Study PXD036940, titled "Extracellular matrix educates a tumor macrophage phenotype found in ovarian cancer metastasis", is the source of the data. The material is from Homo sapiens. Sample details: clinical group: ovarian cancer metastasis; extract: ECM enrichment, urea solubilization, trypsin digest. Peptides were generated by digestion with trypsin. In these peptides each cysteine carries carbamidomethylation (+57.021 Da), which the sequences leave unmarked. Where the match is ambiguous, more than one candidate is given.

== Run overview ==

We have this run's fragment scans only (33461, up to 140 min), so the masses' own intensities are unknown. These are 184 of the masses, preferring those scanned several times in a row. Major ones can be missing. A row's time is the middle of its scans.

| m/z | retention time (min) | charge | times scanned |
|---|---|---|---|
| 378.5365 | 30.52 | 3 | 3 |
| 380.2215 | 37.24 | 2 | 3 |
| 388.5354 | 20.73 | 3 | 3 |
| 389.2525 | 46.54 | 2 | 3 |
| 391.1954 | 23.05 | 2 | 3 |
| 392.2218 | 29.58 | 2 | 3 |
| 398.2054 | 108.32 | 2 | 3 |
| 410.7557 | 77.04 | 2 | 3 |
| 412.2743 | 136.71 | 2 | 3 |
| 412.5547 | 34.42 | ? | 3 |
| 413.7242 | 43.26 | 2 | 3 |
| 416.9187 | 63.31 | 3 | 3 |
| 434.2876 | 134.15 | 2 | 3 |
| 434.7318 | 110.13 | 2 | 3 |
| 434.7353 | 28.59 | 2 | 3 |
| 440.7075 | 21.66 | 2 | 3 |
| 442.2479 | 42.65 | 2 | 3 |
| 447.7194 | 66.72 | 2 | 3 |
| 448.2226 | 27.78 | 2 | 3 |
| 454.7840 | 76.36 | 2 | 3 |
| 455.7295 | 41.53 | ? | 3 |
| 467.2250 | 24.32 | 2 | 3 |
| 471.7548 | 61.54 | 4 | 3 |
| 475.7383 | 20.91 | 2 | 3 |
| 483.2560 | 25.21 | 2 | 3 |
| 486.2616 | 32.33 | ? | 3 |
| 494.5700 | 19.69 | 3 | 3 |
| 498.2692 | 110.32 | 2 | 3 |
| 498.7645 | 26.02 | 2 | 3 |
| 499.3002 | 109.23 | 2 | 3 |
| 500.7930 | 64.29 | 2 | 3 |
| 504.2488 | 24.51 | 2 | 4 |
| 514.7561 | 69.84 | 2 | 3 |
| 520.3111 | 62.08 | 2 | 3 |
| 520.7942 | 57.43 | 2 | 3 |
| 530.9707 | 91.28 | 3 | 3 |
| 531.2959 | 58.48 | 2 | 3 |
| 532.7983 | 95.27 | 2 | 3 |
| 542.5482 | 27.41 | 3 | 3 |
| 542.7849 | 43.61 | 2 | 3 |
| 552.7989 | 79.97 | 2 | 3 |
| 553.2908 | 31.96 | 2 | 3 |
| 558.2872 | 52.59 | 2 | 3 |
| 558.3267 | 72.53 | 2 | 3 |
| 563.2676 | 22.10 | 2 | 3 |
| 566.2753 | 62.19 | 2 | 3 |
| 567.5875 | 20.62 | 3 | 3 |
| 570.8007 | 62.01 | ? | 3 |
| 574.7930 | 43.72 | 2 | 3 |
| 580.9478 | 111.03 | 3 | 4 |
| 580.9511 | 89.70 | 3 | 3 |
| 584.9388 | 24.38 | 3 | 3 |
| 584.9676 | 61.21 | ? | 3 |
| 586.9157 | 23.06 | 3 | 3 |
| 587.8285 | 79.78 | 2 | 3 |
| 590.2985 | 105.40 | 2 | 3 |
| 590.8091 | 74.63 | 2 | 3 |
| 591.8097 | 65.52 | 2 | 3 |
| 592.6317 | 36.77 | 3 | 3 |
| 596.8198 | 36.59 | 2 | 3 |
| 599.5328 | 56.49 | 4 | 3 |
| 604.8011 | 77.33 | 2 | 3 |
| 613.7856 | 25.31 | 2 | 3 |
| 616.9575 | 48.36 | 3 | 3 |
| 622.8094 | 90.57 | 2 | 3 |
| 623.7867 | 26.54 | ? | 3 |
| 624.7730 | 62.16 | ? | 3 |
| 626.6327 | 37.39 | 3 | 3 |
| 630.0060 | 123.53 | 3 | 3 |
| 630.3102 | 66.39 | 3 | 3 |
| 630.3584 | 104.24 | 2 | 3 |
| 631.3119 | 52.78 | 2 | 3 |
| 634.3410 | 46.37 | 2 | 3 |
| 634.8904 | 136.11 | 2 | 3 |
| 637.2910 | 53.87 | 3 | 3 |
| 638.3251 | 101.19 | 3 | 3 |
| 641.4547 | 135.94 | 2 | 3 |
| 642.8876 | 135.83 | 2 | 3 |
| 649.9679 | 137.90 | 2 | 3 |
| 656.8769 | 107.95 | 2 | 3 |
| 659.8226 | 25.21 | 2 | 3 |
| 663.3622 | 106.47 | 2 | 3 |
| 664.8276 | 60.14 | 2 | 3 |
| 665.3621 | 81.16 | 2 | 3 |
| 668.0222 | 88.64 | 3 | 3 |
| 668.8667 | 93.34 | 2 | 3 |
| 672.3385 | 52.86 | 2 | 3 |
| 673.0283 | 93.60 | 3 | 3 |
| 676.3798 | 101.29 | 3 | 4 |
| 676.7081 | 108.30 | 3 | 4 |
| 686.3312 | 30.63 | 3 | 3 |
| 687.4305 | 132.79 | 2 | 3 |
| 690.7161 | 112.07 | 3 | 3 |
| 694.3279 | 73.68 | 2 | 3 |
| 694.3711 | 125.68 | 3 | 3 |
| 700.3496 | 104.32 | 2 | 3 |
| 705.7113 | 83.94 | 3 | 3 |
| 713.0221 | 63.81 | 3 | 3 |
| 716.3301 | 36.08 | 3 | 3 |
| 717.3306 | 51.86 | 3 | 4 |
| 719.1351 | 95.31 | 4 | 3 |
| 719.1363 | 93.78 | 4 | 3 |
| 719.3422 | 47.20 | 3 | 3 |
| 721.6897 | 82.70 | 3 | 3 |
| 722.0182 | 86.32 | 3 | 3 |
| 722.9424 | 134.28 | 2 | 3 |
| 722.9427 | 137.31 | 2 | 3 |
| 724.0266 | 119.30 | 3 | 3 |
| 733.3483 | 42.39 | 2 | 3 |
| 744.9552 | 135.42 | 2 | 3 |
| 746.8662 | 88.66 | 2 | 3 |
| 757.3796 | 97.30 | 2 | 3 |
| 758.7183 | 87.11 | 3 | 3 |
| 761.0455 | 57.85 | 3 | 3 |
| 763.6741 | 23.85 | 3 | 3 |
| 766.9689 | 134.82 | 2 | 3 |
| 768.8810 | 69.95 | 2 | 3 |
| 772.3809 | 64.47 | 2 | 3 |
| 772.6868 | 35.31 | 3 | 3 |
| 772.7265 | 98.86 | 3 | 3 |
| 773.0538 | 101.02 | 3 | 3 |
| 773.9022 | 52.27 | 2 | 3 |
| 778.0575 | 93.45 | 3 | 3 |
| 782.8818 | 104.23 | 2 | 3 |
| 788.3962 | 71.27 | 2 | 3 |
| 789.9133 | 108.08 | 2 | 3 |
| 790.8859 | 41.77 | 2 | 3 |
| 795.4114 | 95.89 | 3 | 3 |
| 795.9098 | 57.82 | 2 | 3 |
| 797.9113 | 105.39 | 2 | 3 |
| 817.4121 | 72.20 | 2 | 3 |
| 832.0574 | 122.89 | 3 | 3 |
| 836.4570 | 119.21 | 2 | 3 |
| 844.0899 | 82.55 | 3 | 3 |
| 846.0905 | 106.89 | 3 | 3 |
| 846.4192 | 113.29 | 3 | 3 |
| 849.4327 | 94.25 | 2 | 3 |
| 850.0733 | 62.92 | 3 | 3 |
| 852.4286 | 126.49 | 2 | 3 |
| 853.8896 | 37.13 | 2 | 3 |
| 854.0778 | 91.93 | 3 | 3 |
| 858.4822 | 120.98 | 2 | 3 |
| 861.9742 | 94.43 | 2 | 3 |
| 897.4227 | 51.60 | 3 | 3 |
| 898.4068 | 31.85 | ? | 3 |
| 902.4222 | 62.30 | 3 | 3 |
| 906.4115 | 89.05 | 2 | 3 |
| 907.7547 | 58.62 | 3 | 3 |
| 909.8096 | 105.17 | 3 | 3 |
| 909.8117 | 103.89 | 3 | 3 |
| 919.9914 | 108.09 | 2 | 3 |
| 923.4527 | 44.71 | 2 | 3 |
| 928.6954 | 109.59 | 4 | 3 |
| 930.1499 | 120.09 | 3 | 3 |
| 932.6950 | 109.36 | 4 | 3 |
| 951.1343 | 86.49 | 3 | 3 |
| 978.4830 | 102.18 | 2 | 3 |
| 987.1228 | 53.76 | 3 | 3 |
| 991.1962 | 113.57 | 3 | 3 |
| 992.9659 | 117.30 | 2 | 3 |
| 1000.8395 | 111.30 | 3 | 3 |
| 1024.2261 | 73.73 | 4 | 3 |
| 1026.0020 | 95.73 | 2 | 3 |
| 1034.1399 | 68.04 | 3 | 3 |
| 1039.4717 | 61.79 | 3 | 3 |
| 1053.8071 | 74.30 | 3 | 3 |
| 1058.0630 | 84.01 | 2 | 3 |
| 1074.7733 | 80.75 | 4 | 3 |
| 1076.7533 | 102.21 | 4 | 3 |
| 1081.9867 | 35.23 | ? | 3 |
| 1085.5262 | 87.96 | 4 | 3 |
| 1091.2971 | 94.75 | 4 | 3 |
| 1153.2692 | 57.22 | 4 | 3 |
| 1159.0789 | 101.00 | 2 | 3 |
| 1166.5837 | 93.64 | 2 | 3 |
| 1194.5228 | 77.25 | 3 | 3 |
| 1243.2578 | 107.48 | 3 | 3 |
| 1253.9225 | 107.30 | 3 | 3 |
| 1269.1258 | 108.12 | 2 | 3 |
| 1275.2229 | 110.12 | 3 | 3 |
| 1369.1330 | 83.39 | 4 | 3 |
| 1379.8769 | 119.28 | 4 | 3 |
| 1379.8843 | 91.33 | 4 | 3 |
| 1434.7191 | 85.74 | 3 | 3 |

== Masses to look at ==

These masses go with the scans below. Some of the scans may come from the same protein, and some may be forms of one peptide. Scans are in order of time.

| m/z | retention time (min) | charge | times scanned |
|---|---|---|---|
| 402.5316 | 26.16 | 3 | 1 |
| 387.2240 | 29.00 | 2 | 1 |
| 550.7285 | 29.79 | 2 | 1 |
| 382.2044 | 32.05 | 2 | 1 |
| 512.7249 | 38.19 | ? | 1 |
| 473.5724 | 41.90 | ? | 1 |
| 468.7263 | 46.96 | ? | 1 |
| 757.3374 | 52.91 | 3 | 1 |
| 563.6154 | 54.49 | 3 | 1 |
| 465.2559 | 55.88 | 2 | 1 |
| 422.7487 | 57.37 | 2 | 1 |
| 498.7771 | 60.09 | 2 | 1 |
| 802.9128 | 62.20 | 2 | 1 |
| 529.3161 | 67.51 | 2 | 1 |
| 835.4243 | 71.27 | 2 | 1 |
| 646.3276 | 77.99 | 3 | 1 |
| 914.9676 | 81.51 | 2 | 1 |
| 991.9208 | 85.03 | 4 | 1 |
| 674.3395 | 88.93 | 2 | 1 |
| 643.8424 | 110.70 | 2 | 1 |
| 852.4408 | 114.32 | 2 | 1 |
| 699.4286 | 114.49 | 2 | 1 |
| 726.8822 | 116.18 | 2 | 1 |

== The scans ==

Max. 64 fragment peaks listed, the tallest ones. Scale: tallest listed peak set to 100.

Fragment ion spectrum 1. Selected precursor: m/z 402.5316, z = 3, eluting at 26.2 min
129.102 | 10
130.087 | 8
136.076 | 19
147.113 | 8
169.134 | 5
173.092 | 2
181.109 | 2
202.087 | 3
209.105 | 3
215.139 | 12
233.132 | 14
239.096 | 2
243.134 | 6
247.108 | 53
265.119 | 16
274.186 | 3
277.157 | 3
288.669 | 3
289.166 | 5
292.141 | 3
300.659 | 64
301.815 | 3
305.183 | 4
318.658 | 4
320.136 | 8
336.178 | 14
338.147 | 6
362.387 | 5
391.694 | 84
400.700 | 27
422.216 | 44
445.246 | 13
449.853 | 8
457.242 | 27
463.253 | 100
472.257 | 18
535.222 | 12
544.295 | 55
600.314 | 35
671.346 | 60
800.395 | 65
Interpretation: EYIEAHGTGTK, probability 99%
From: Fatty acid synthase (FASN, P49327)
Fragment assignments: y1-H2O 129.102; y1-NH3 130.087; imm(Y) 136.076; y1 147.113; AH-CO internal 181.109; AH internal 209.105; IE-CO internal 215.139; IE internal 243.134; a2 265.119; YI internal 277.157; y6^2 300.659; y3 305.183; EAH-H2O internal 320.136; y7^2 336.178; EAH internal 338.147; y8-H2O^2 391.694; y8^2 400.700; y5-H2O 445.246; y9^2 457.242; y5 463.253; y6 600.314; y7 671.346; y8 800.395

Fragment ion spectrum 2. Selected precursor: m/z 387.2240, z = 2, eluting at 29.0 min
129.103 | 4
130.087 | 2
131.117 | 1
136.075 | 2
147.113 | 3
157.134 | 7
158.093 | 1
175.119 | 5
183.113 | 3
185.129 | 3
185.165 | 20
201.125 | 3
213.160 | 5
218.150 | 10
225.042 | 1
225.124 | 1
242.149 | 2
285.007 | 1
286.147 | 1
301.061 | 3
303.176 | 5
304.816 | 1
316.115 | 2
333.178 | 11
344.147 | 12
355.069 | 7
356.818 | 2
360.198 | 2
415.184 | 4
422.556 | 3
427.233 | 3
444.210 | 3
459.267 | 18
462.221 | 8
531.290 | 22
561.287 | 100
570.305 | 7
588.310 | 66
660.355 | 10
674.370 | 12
Interpretation: VIVEDAK, probability 99%
From: Unconventional myosin-Ic (MYO1C, O00159)
Fragment assignments: y1-H2O 129.103; y1-NH3 130.087; y1 147.113; a2 185.165; y2-NH3 201.125; b2 213.160; y2 218.150; EDA internal 316.115; y3 333.178; VED internal 344.147; VEDA internal 415.184; y4-H2O 444.210; y4 462.221; y5 561.287; y6 674.370

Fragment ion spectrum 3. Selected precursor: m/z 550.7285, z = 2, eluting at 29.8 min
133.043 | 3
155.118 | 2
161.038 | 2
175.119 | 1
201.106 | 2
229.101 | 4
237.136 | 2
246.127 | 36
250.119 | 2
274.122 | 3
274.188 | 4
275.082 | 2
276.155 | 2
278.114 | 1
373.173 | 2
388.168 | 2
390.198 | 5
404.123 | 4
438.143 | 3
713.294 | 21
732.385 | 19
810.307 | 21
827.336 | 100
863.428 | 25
Interpretation: CINYCNEK, probability 95%
From: Unconventional myosin-Ic (MYO1C, O00159) (or a close relative)
Fragment assignments: a1 133.043; a2 246.127; NY-CO internal 250.119; b2 274.122; CN internal 275.082; y2 276.155; NY internal 278.114; y3-NH3 373.173; b3 388.168; y3 390.198; CNE internal 404.123; NYC internal 438.143; y5 713.294; y6-NH3 810.307; y6 827.336

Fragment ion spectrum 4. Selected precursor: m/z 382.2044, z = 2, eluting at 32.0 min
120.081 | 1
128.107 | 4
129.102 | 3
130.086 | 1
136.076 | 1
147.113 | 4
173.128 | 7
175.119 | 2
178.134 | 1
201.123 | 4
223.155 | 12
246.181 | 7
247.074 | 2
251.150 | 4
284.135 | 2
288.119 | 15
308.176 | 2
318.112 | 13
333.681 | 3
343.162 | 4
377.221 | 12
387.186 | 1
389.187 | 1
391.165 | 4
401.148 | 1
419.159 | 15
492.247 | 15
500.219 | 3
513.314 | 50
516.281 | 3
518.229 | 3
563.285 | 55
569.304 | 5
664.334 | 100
Interpretation: VTADMVK, probability 99%
From: Laminin subunit beta-1 (LAMB1, P07942)
Fragment assignments: y1-H2O 129.102; y1-NH3 130.086; y1 147.113; a2 173.128; b2 201.123; y2 246.181; DM internal 247.074; TAD internal 288.119; ADM internal 318.112; y3 377.221; b4 387.186; TADM internal 419.159; y4 492.247; b5-H2O 500.219; b5 518.229; y5 563.285; y6 664.334

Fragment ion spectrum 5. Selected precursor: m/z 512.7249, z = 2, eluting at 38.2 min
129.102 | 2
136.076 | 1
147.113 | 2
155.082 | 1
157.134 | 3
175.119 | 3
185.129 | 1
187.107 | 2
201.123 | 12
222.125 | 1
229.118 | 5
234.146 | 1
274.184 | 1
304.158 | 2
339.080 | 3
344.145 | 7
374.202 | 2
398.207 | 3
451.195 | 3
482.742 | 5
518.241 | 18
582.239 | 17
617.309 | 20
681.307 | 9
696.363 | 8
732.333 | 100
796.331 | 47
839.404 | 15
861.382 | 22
Interpretation: VEDVMM(ox)ER, probability 95%
From: Laminin subunit beta-1 (LAMB1, P07942)
Fragment assignments: y1 175.119; a2 201.123; b2 229.118; y2 304.158; b3 344.145; y3 451.195; y4-CH4SO 518.241; y4 582.239; y5-CH4SO 617.309; y5 681.307; y6-CH4SO 732.333; y6 796.331; y7-CH4SO 861.382

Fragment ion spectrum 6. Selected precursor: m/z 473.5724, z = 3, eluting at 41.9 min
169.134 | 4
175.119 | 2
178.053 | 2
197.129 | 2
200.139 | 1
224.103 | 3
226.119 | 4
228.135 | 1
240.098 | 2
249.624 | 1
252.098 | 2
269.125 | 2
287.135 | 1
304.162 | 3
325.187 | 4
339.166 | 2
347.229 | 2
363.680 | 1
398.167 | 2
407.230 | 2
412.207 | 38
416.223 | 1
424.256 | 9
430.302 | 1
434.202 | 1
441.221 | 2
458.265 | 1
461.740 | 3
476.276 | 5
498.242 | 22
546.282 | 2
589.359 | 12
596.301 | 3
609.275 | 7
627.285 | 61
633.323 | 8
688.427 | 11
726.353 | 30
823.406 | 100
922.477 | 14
Interpretation: DGPQVVPVEGHER, probability 99%
From: Tenascin-X (TNXB, P22105)
Fragment assignments: VP-CO internal 169.134; y1 175.119; VP internal 197.129; QV-CO internal 200.139; PQ internal 226.119; QV internal 228.135; y4^2 249.624; b3-H2O 252.098; y2-NH3 287.135; y2 304.162; PQV internal 325.187; y6^2 363.680; b4 398.167; y7^2 412.207; y11^3 416.223; PQVV internal 424.256; y3 441.221; y8^2 461.740; y4 498.242; b6 596.301; y5-H2O 609.275; y5 627.285; y6 726.353; y7 823.406; y8 922.477

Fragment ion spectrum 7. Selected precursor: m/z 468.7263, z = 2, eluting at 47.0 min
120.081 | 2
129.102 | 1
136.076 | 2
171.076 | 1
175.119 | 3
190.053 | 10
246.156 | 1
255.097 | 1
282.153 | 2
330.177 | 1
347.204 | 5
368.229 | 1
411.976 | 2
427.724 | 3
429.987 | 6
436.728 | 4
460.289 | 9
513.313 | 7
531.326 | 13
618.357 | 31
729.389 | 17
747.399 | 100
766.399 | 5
Interpretation: (ac)-M(ox)ESALTAR, probability 99%
From: Unconventional myosin-Ic (MYO1C, O00159)
Fragment assignments: y1 175.119; b1 190.053; y2 246.156; b2-CH4SO 255.097; y3-NH3 330.177; y3 347.204; precursor-CH4SO^2 436.728; y4 460.289; y5-H2O 513.313; y5 531.326; y6 618.357; y7-H2O 729.389; y7 747.399

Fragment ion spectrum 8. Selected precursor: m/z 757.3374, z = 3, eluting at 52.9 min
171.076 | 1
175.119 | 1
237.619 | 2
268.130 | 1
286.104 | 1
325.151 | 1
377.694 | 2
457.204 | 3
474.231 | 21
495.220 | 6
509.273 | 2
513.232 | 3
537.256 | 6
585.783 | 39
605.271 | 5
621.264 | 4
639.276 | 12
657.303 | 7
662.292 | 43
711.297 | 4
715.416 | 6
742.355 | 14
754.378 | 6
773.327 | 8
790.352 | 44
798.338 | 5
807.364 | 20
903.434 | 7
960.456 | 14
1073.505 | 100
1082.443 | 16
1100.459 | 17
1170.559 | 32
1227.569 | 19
Interpretation: GSP(ox)GPSGTP(ox)GDTGPP(ox)GLQGMP(ox)GER, probability 35%
From: Collagen alpha-2(V) chain (COL5A2, P05997), if the peptide is right
Fragment assignments: P(ox)G internal 171.076; y1 175.119; y4^2 237.619; P(ox)GP internal 268.130; P(ox)GD internal 286.104; GPP(ox)G internal 325.151; y4-NH3 457.204; y4 474.231; PP(ox)GLQ internal 509.273; P(ox)GPSGT internal 513.232; y10^2 537.256; y11^2 585.783; y5 605.271; b8-H2O 639.276; y6 662.292; y7-NH3 773.327; y7 790.352; y16^2 807.364; y8 903.434; y9 960.456; y10 1073.505; b13-H2O 1082.443; b13 1100.459; y11 1170.559; y12 1227.569

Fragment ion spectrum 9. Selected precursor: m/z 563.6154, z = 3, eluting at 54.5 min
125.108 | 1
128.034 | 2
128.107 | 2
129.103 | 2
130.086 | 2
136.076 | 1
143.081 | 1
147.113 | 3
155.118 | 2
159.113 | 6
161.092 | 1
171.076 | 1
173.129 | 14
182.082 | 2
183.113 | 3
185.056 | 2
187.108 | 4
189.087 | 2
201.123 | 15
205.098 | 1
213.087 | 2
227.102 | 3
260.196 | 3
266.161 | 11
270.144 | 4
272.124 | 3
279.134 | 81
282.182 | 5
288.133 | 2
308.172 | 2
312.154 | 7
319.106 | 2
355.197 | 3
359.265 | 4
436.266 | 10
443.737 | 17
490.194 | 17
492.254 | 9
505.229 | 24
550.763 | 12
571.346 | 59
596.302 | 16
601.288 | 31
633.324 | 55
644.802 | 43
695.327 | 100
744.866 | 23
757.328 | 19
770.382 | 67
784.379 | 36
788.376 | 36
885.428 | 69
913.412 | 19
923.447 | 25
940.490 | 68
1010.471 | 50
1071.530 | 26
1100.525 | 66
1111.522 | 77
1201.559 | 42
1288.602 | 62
Interpretation: LSVTSTCGLHKPEPY, probability 99%
From: Laminin subunit beta-1 (LAMB1, P07942)
Fragment assignments: imm(Y) 136.076; SV-CO internal 159.113; TS-CO internal 161.092; TS-H2O internal 171.076; a2 173.129; y1 182.082; b2-H2O 183.113; SV internal 187.108; TS internal 189.087; b2 201.123; PE internal 227.102; HK internal 266.161; y2 279.134; b3-H2O 282.182; GLH internal 308.172; TCG internal 319.106; KPE internal 355.197; GLHK internal 436.266; HKPE internal 492.254; y4 505.229; y9^2 550.763; y10^2 601.288; y5 633.324; y11^2 644.802; y12^2 695.327; y13^2 744.866; y6 770.382; y14^2 788.376; y8 940.490; y9 1100.525; y10 1201.559; y11 1288.602

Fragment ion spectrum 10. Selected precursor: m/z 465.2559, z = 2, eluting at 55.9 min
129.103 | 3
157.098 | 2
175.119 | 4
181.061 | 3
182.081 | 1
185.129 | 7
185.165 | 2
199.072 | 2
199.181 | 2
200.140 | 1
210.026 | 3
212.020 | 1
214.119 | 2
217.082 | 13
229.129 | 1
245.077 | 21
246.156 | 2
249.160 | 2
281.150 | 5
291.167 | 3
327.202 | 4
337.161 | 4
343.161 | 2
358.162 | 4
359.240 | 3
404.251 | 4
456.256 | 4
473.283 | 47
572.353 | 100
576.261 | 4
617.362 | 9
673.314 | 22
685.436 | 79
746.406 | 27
Interpretation: DEIVNIAR, probability 99%
From: Large ribosomal subunit protein uL11 (RPL12, P30050)
Fragment assignments: y1 175.119; IA internal 185.129; VN internal 214.119; a2 217.082; y2-NH3 229.129; b2 245.077; y2 246.156; IVN internal 327.202; b3 358.162; y3 359.240; precursor-H2O^2 456.256; y4 473.283; y5 572.353; y6 685.436

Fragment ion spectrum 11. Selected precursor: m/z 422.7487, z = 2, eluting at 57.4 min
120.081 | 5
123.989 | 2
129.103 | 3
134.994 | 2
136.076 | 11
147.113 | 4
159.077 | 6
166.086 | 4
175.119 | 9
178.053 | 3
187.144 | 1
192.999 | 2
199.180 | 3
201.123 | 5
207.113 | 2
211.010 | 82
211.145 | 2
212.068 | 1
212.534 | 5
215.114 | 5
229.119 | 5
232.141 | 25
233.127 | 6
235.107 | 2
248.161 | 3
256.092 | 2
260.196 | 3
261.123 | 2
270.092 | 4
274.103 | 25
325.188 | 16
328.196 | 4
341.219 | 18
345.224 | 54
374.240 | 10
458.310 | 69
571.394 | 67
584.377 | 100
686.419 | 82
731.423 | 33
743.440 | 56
Interpretation: TGDLLIGR, probability 99%
From: Laminin subunit beta-1 (LAMB1, P07942)
Fragment assignments: b2 159.077; y1 175.119; DL-CO internal 201.123; y2-NH3 215.114; DL internal 229.119; y2 232.141; b3-H2O 256.092; b3 274.103; y3-NH3 328.196; y3 345.224; y4 458.310; y5 571.394; y6 686.419; y7 743.440

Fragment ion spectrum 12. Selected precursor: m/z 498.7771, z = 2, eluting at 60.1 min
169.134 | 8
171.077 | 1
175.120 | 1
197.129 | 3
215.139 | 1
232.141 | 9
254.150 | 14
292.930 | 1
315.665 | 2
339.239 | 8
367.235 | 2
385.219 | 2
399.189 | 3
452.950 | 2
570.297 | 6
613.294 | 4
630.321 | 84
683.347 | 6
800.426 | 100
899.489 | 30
Interpretation: VPGLDPDRK, probability 50%
From: Tenascin-X (TNXB, P22105), if the peptide is right
Fragment assignments: a2 169.134; b2 197.129; b3 254.150; y5^2 315.665; a4 339.239; b4 367.235; y5-NH3 613.294; y5 630.321; y7 800.426

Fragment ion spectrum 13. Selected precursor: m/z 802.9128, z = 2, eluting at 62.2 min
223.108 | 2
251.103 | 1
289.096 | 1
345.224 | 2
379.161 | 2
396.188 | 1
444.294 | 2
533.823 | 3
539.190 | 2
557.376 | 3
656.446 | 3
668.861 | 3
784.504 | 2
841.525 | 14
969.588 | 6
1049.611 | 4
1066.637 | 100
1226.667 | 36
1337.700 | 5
Interpretation: SYQCPQGQVIVAVR, probability 99%
From: Dermatopontin (DPT, Q07507)
Fragment assignments: a2 223.108; b2 251.103; QC internal 289.096; y3 345.224; b3 379.161; y4 444.294; y10^2 533.823; b4 539.190; y5 557.376; y6 656.446; y7 784.504; y8 841.525; y9 969.588; y10-NH3 1049.611; y10 1066.637; y11 1226.667; y12-NH3 1337.700

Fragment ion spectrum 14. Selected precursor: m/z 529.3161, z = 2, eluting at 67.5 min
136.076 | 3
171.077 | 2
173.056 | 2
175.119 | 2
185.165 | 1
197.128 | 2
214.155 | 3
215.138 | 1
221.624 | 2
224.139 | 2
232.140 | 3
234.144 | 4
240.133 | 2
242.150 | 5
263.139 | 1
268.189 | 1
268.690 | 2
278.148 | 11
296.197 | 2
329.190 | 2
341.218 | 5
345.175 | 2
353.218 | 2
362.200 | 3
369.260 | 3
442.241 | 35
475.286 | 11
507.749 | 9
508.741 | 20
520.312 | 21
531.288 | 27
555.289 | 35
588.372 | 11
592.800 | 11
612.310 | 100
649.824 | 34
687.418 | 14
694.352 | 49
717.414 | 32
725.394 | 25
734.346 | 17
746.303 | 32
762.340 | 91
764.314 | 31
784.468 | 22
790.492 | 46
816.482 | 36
Interpretation: QLVEILQSK, probability 99%
From: Unconventional myosin-Ic (MYO1C, O00159)
Fragment assignments: a2 214.155; b2-H2O 224.139; y2 234.144; b2 242.150; b3 341.218; y3-NH3 345.175; y3 362.200; y4 475.286; precursor-H2O^2 520.312; y5 588.372; y6 717.414; y7 816.482

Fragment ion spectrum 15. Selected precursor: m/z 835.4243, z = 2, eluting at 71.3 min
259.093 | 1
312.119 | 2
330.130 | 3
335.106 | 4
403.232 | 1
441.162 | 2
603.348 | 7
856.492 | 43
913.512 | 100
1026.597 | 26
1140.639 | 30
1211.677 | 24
Interpretation: EAEEANLGPGVSIVER, probability 99%
From: Laminin subunit beta-1 (LAMB1, P07942)
Fragment assignments: EE internal 259.093; b3-H2O 312.119; b3 330.130; y3 403.232; b4-H2O 441.162; y5 603.348; y8 856.492; y9 913.512; y10 1026.597; y11 1140.639; y12 1211.677

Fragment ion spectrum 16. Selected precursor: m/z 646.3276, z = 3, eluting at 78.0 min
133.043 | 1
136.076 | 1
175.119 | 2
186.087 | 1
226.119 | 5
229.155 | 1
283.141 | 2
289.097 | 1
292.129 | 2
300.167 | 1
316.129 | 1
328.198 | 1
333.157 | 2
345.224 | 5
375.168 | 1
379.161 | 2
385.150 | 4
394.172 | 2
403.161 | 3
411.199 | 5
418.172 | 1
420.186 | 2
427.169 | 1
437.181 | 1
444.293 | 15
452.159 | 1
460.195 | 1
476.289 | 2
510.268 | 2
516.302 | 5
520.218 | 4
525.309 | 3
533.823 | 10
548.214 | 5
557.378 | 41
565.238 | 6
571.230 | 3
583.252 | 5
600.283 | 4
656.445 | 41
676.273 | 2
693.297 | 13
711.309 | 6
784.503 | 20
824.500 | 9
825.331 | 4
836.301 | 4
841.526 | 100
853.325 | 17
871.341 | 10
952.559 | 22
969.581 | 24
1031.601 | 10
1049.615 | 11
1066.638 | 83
Relative to scan 13, this peptide measures about 332.15 Da heavier. Recurring here: that scan's y4, y5, y6, y7, y8, y9, y10 and y10^2. Moved by the same mass: scan 13's b2 to 583.252 (b5 here), b3 to 711.309 (b6 here), b4 to 871.341 (b7 here).
Interpretation: QGFSYQCPQGQVIVAVR, probability 99%
From: Dermatopontin (DPT, Q07507)
Fragment assignments: imm(C(cam)) 133.043; imm(Y) 136.076; y1 175.119; b2 186.087; PQ internal 226.119; PQG internal 283.141; QC internal 289.097; YQ internal 292.129; b3-NH3 316.129; y3-NH3 328.198; b3 333.157; y3 345.224; SYQ internal 379.161; b4-NH3 403.161; PQGQ internal 411.199; b4 420.186; y4 444.293; YQC internal 452.159; PQGQV internal 510.268; y10-NH3^2 525.309; y10^2 533.823; y5 557.378; b5-H2O 565.238; b5 583.252; y6 656.445; b6-H2O 693.297; b6 711.309; y7 784.503; y8-NH3 824.500; y8 841.526; b7-H2O 853.325; b7 871.341; y9-NH3 952.559; y9 969.581; y10-NH3 1049.615; y10 1066.638

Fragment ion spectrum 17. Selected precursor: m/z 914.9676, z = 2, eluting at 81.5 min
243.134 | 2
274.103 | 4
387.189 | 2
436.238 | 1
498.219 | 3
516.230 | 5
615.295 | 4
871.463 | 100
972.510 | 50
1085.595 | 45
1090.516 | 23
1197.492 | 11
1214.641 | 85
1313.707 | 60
Interpretation: SGELEVELTPQGTLAER, probability 90%
From: Succinyl-CoA:3-ketoacid coenzyme A transferase 1, mitochondrial (OXCT1, P55809)
Fragment assignments: EL internal 243.134; b3 274.103; b4 387.189; y8^2 436.238; b5-H2O 498.219; b5 516.230; b6 615.295; y8 871.463; y9 972.510; y10 1085.595; y11 1214.641; y12 1313.707

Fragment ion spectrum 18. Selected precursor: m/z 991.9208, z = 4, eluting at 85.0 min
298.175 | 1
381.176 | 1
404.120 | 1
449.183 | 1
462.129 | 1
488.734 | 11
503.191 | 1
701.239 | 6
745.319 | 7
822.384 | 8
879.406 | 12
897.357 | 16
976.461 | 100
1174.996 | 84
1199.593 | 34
Interpretation: IECQDVLDCADPVTPPGECCPVCSQTPGGGNTNFGR, probability 60%
From: Collagen alpha-2(V) chain (COL5A2, P05997), if the peptide is right
Fragment assignments: PVT internal 298.175; PPGE internal 381.176; DCAD internal 462.129; y10^2 488.734; CQDV internal 503.191; PPGECC internal 701.239; b6 745.319; y8 822.384; y9 879.406; y10 976.461; y22^2 1174.996

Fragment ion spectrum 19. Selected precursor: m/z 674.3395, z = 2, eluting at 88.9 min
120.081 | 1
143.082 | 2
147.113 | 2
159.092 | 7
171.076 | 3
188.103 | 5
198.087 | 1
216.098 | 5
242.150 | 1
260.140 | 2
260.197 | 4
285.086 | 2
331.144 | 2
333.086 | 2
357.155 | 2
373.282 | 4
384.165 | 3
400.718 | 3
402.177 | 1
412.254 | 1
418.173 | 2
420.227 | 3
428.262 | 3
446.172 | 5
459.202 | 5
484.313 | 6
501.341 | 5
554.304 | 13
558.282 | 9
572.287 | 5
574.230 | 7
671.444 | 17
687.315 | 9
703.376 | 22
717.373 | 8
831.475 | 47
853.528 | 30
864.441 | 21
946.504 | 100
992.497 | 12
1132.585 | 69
Interpretation: NTWDCGLQILK, probability 99%
From: Tricarboxylate transport protein, mitochondrial (SLC25A1, P53007)
Fragment assignments: y1 147.113; imm(W) 159.092; a2 188.103; b2-H2O 198.087; b2 216.098; LQ internal 242.150; y2 260.197; CGL internal 331.144; DCG internal 333.086; y3 373.282; b3-H2O 384.165; b3 402.177; GLQI internal 412.254; DCGL internal 446.172; CGLQ internal 459.202; y4-NH3 484.313; y4 501.341; y9-NH3^2 558.282; y6 671.444; y7 831.475; y8 946.504; y9 1132.585

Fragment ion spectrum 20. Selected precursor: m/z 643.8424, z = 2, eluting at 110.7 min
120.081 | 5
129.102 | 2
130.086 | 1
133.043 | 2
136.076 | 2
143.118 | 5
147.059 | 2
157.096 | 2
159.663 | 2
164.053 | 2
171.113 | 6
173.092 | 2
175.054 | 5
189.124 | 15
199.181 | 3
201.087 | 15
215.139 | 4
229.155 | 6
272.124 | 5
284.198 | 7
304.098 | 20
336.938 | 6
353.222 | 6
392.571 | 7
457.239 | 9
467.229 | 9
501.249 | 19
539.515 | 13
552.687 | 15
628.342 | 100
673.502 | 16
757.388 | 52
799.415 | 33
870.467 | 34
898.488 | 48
Interpretation: GLLCGLGAGVAEAV, probability 85%
From: Tricarboxylate transport protein, mitochondrial (SLC25A1, P53007)
Fragment assignments: imm(C(cam)) 133.043; a2 143.118; b2 171.113; y2 189.124; AEA internal 272.124; b3 284.198; b5 501.249; b9 799.415; b10 898.488

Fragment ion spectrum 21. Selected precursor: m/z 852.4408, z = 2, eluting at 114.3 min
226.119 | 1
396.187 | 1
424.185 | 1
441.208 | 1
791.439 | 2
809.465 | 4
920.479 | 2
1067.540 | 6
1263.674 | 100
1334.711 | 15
Interpretation: SGPQAPVFEFVEQLR, probability 90%
From: Fatty acid synthase (FASN, P49327)
Fragment assignments: PQ internal 226.119; b5-NH3 424.185; b5 441.208; y6 791.439; y7 920.479; y8 1067.540; y10 1263.674; y11 1334.711

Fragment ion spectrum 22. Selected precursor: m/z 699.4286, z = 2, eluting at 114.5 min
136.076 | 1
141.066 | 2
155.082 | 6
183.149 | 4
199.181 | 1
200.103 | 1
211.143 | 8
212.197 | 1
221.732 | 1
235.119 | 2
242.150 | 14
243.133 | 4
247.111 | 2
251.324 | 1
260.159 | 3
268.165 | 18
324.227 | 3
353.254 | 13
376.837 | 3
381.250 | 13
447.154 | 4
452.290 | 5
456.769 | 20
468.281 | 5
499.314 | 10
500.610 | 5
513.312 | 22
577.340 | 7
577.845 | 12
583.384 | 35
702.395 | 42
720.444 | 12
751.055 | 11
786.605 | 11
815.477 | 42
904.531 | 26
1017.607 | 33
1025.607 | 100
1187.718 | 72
Interpretation: IPGLLSPHPLLQL, probability 99%
From: Fatty acid synthase (FASN, P49327)
Fragment assignments: PG internal 155.082; a2 183.149; b2 211.143; PH internal 235.119; y2-H2O 242.150; y2-NH3 243.133; y2 260.159; b3 268.165; PLL internal 324.227; a4 353.254; b4 381.250; PLLQ internal 452.290; b9^2 456.769; PGLLS internal 468.281; b10^2 513.312; y5 583.384; y6 720.444; b8 815.477; y8 904.531; y9 1017.607; b10 1025.607; y11 1187.718

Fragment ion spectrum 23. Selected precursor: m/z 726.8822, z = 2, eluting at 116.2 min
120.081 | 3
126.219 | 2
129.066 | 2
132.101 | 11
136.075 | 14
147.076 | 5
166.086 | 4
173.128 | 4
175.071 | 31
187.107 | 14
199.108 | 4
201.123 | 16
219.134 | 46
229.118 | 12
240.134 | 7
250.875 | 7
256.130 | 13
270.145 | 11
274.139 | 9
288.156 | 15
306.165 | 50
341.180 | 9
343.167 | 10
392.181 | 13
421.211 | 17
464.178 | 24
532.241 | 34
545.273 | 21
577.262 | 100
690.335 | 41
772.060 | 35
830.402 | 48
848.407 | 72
Interpretation: IDYANLTGISVSSL, probability 99%
From: Unconventional myosin-Ic (MYO1C, O00159)
Fragment assignments: y1 132.101; imm(Y) 136.075; SS-CO internal 147.076; SS internal 175.071; SV internal 187.107; a2 201.123; y2 219.134; b2 229.118; SVS-H2O internal 256.130; SVS internal 274.139; y3-H2O 288.156; y3 306.165; b3 392.181; DYAN internal 464.178; b5 577.262; b6 690.335; b8-H2O 830.402; b8 848.407

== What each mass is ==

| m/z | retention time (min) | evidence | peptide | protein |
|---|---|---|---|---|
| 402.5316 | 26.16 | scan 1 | EYIEAHGTGTK | FASN |
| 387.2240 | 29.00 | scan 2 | VIVEDAK | MYO1C |
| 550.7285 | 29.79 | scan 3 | CINYCNEK | MYO1C (or a close relative) |
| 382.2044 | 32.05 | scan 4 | VTADMVK | LAMB1 |
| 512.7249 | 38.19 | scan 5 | VEDVMM(ox)ER | LAMB1 |
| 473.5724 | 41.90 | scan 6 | DGPQVVPVEGHER | TNXB |
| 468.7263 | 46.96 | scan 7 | (ac)-M(ox)ESALTAR | MYO1C |
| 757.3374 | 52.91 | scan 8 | GSP(ox)GPSGTP(ox)GDTGPP(ox)GLQGMP(ox)GER (only a guess) | COL5A2, if the peptide is right |
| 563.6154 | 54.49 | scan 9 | LSVTSTCGLHKPEPY | LAMB1 |
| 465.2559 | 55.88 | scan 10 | DEIVNIAR | RPL12 |
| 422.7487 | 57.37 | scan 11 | TGDLLIGR | LAMB1 |
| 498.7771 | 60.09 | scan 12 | VPGLDPDRK (only a guess) | TNXB, if the peptide is right |
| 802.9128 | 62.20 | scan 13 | SYQCPQGQVIVAVR | DPT |
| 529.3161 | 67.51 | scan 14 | QLVEILQSK | MYO1C |
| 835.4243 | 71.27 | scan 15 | EAEEANLGPGVSIVER | LAMB1 |
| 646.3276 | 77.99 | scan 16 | QGFSYQCPQGQVIVAVR | DPT |
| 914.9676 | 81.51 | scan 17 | SGELEVELTPQGTLAER | OXCT1 |
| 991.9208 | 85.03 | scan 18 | IECQDVLDCADPVTPPGECCPVCSQTPGGGNTNFGR (uncertain) | COL5A2, if the peptide is right |
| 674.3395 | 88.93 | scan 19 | NTWDCGLQILK | SLC25A1 |
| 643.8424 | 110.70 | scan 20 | GLLCGLGAGVAEAV | SLC25A1 |
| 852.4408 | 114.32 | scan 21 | SGPQAPVFEFVEQLR | FASN |
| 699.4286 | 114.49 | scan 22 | IPGLLSPHPLLQL | FASN |
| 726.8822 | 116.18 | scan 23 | IDYANLTGISVSSL | MYO1C |

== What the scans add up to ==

- Scans 1, 21 and 22: 3 peptides of Fatty acid synthase (FASN, P49327). These scans cover residues 288-298, 652-666 and 1256-1268 of its 2511 residues.
- Scans 2, 3, 7, 14 and 23: 5 peptides of Unconventional myosin-Ic (MYO1C, O00159). These scans cover residues 36-43, 437-444, 610-618, 948-954 and 959-972 of its 1063 residues. 1 of the peptides could also come from a close relative.
- Scans 4, 5, 9, 11 and 15: 5 peptides of Laminin subunit beta-1 (LAMB1, P07942). These scans cover residues 39-46, 50-64, 558-573, 1356-1363 and 1590-1596 of its 1786 residues.
- Scans 13 and 16: 2 peptides of Dermatopontin (DPT, Q07507). These scans cover residues 44-60 of its 201 residues.
- Scans 19 and 20: 2 peptides of Tricarboxylate transport protein, mitochondrial (SLC25A1, P53007). These scans cover residues 124-137 and 258-268 of its 311 residues.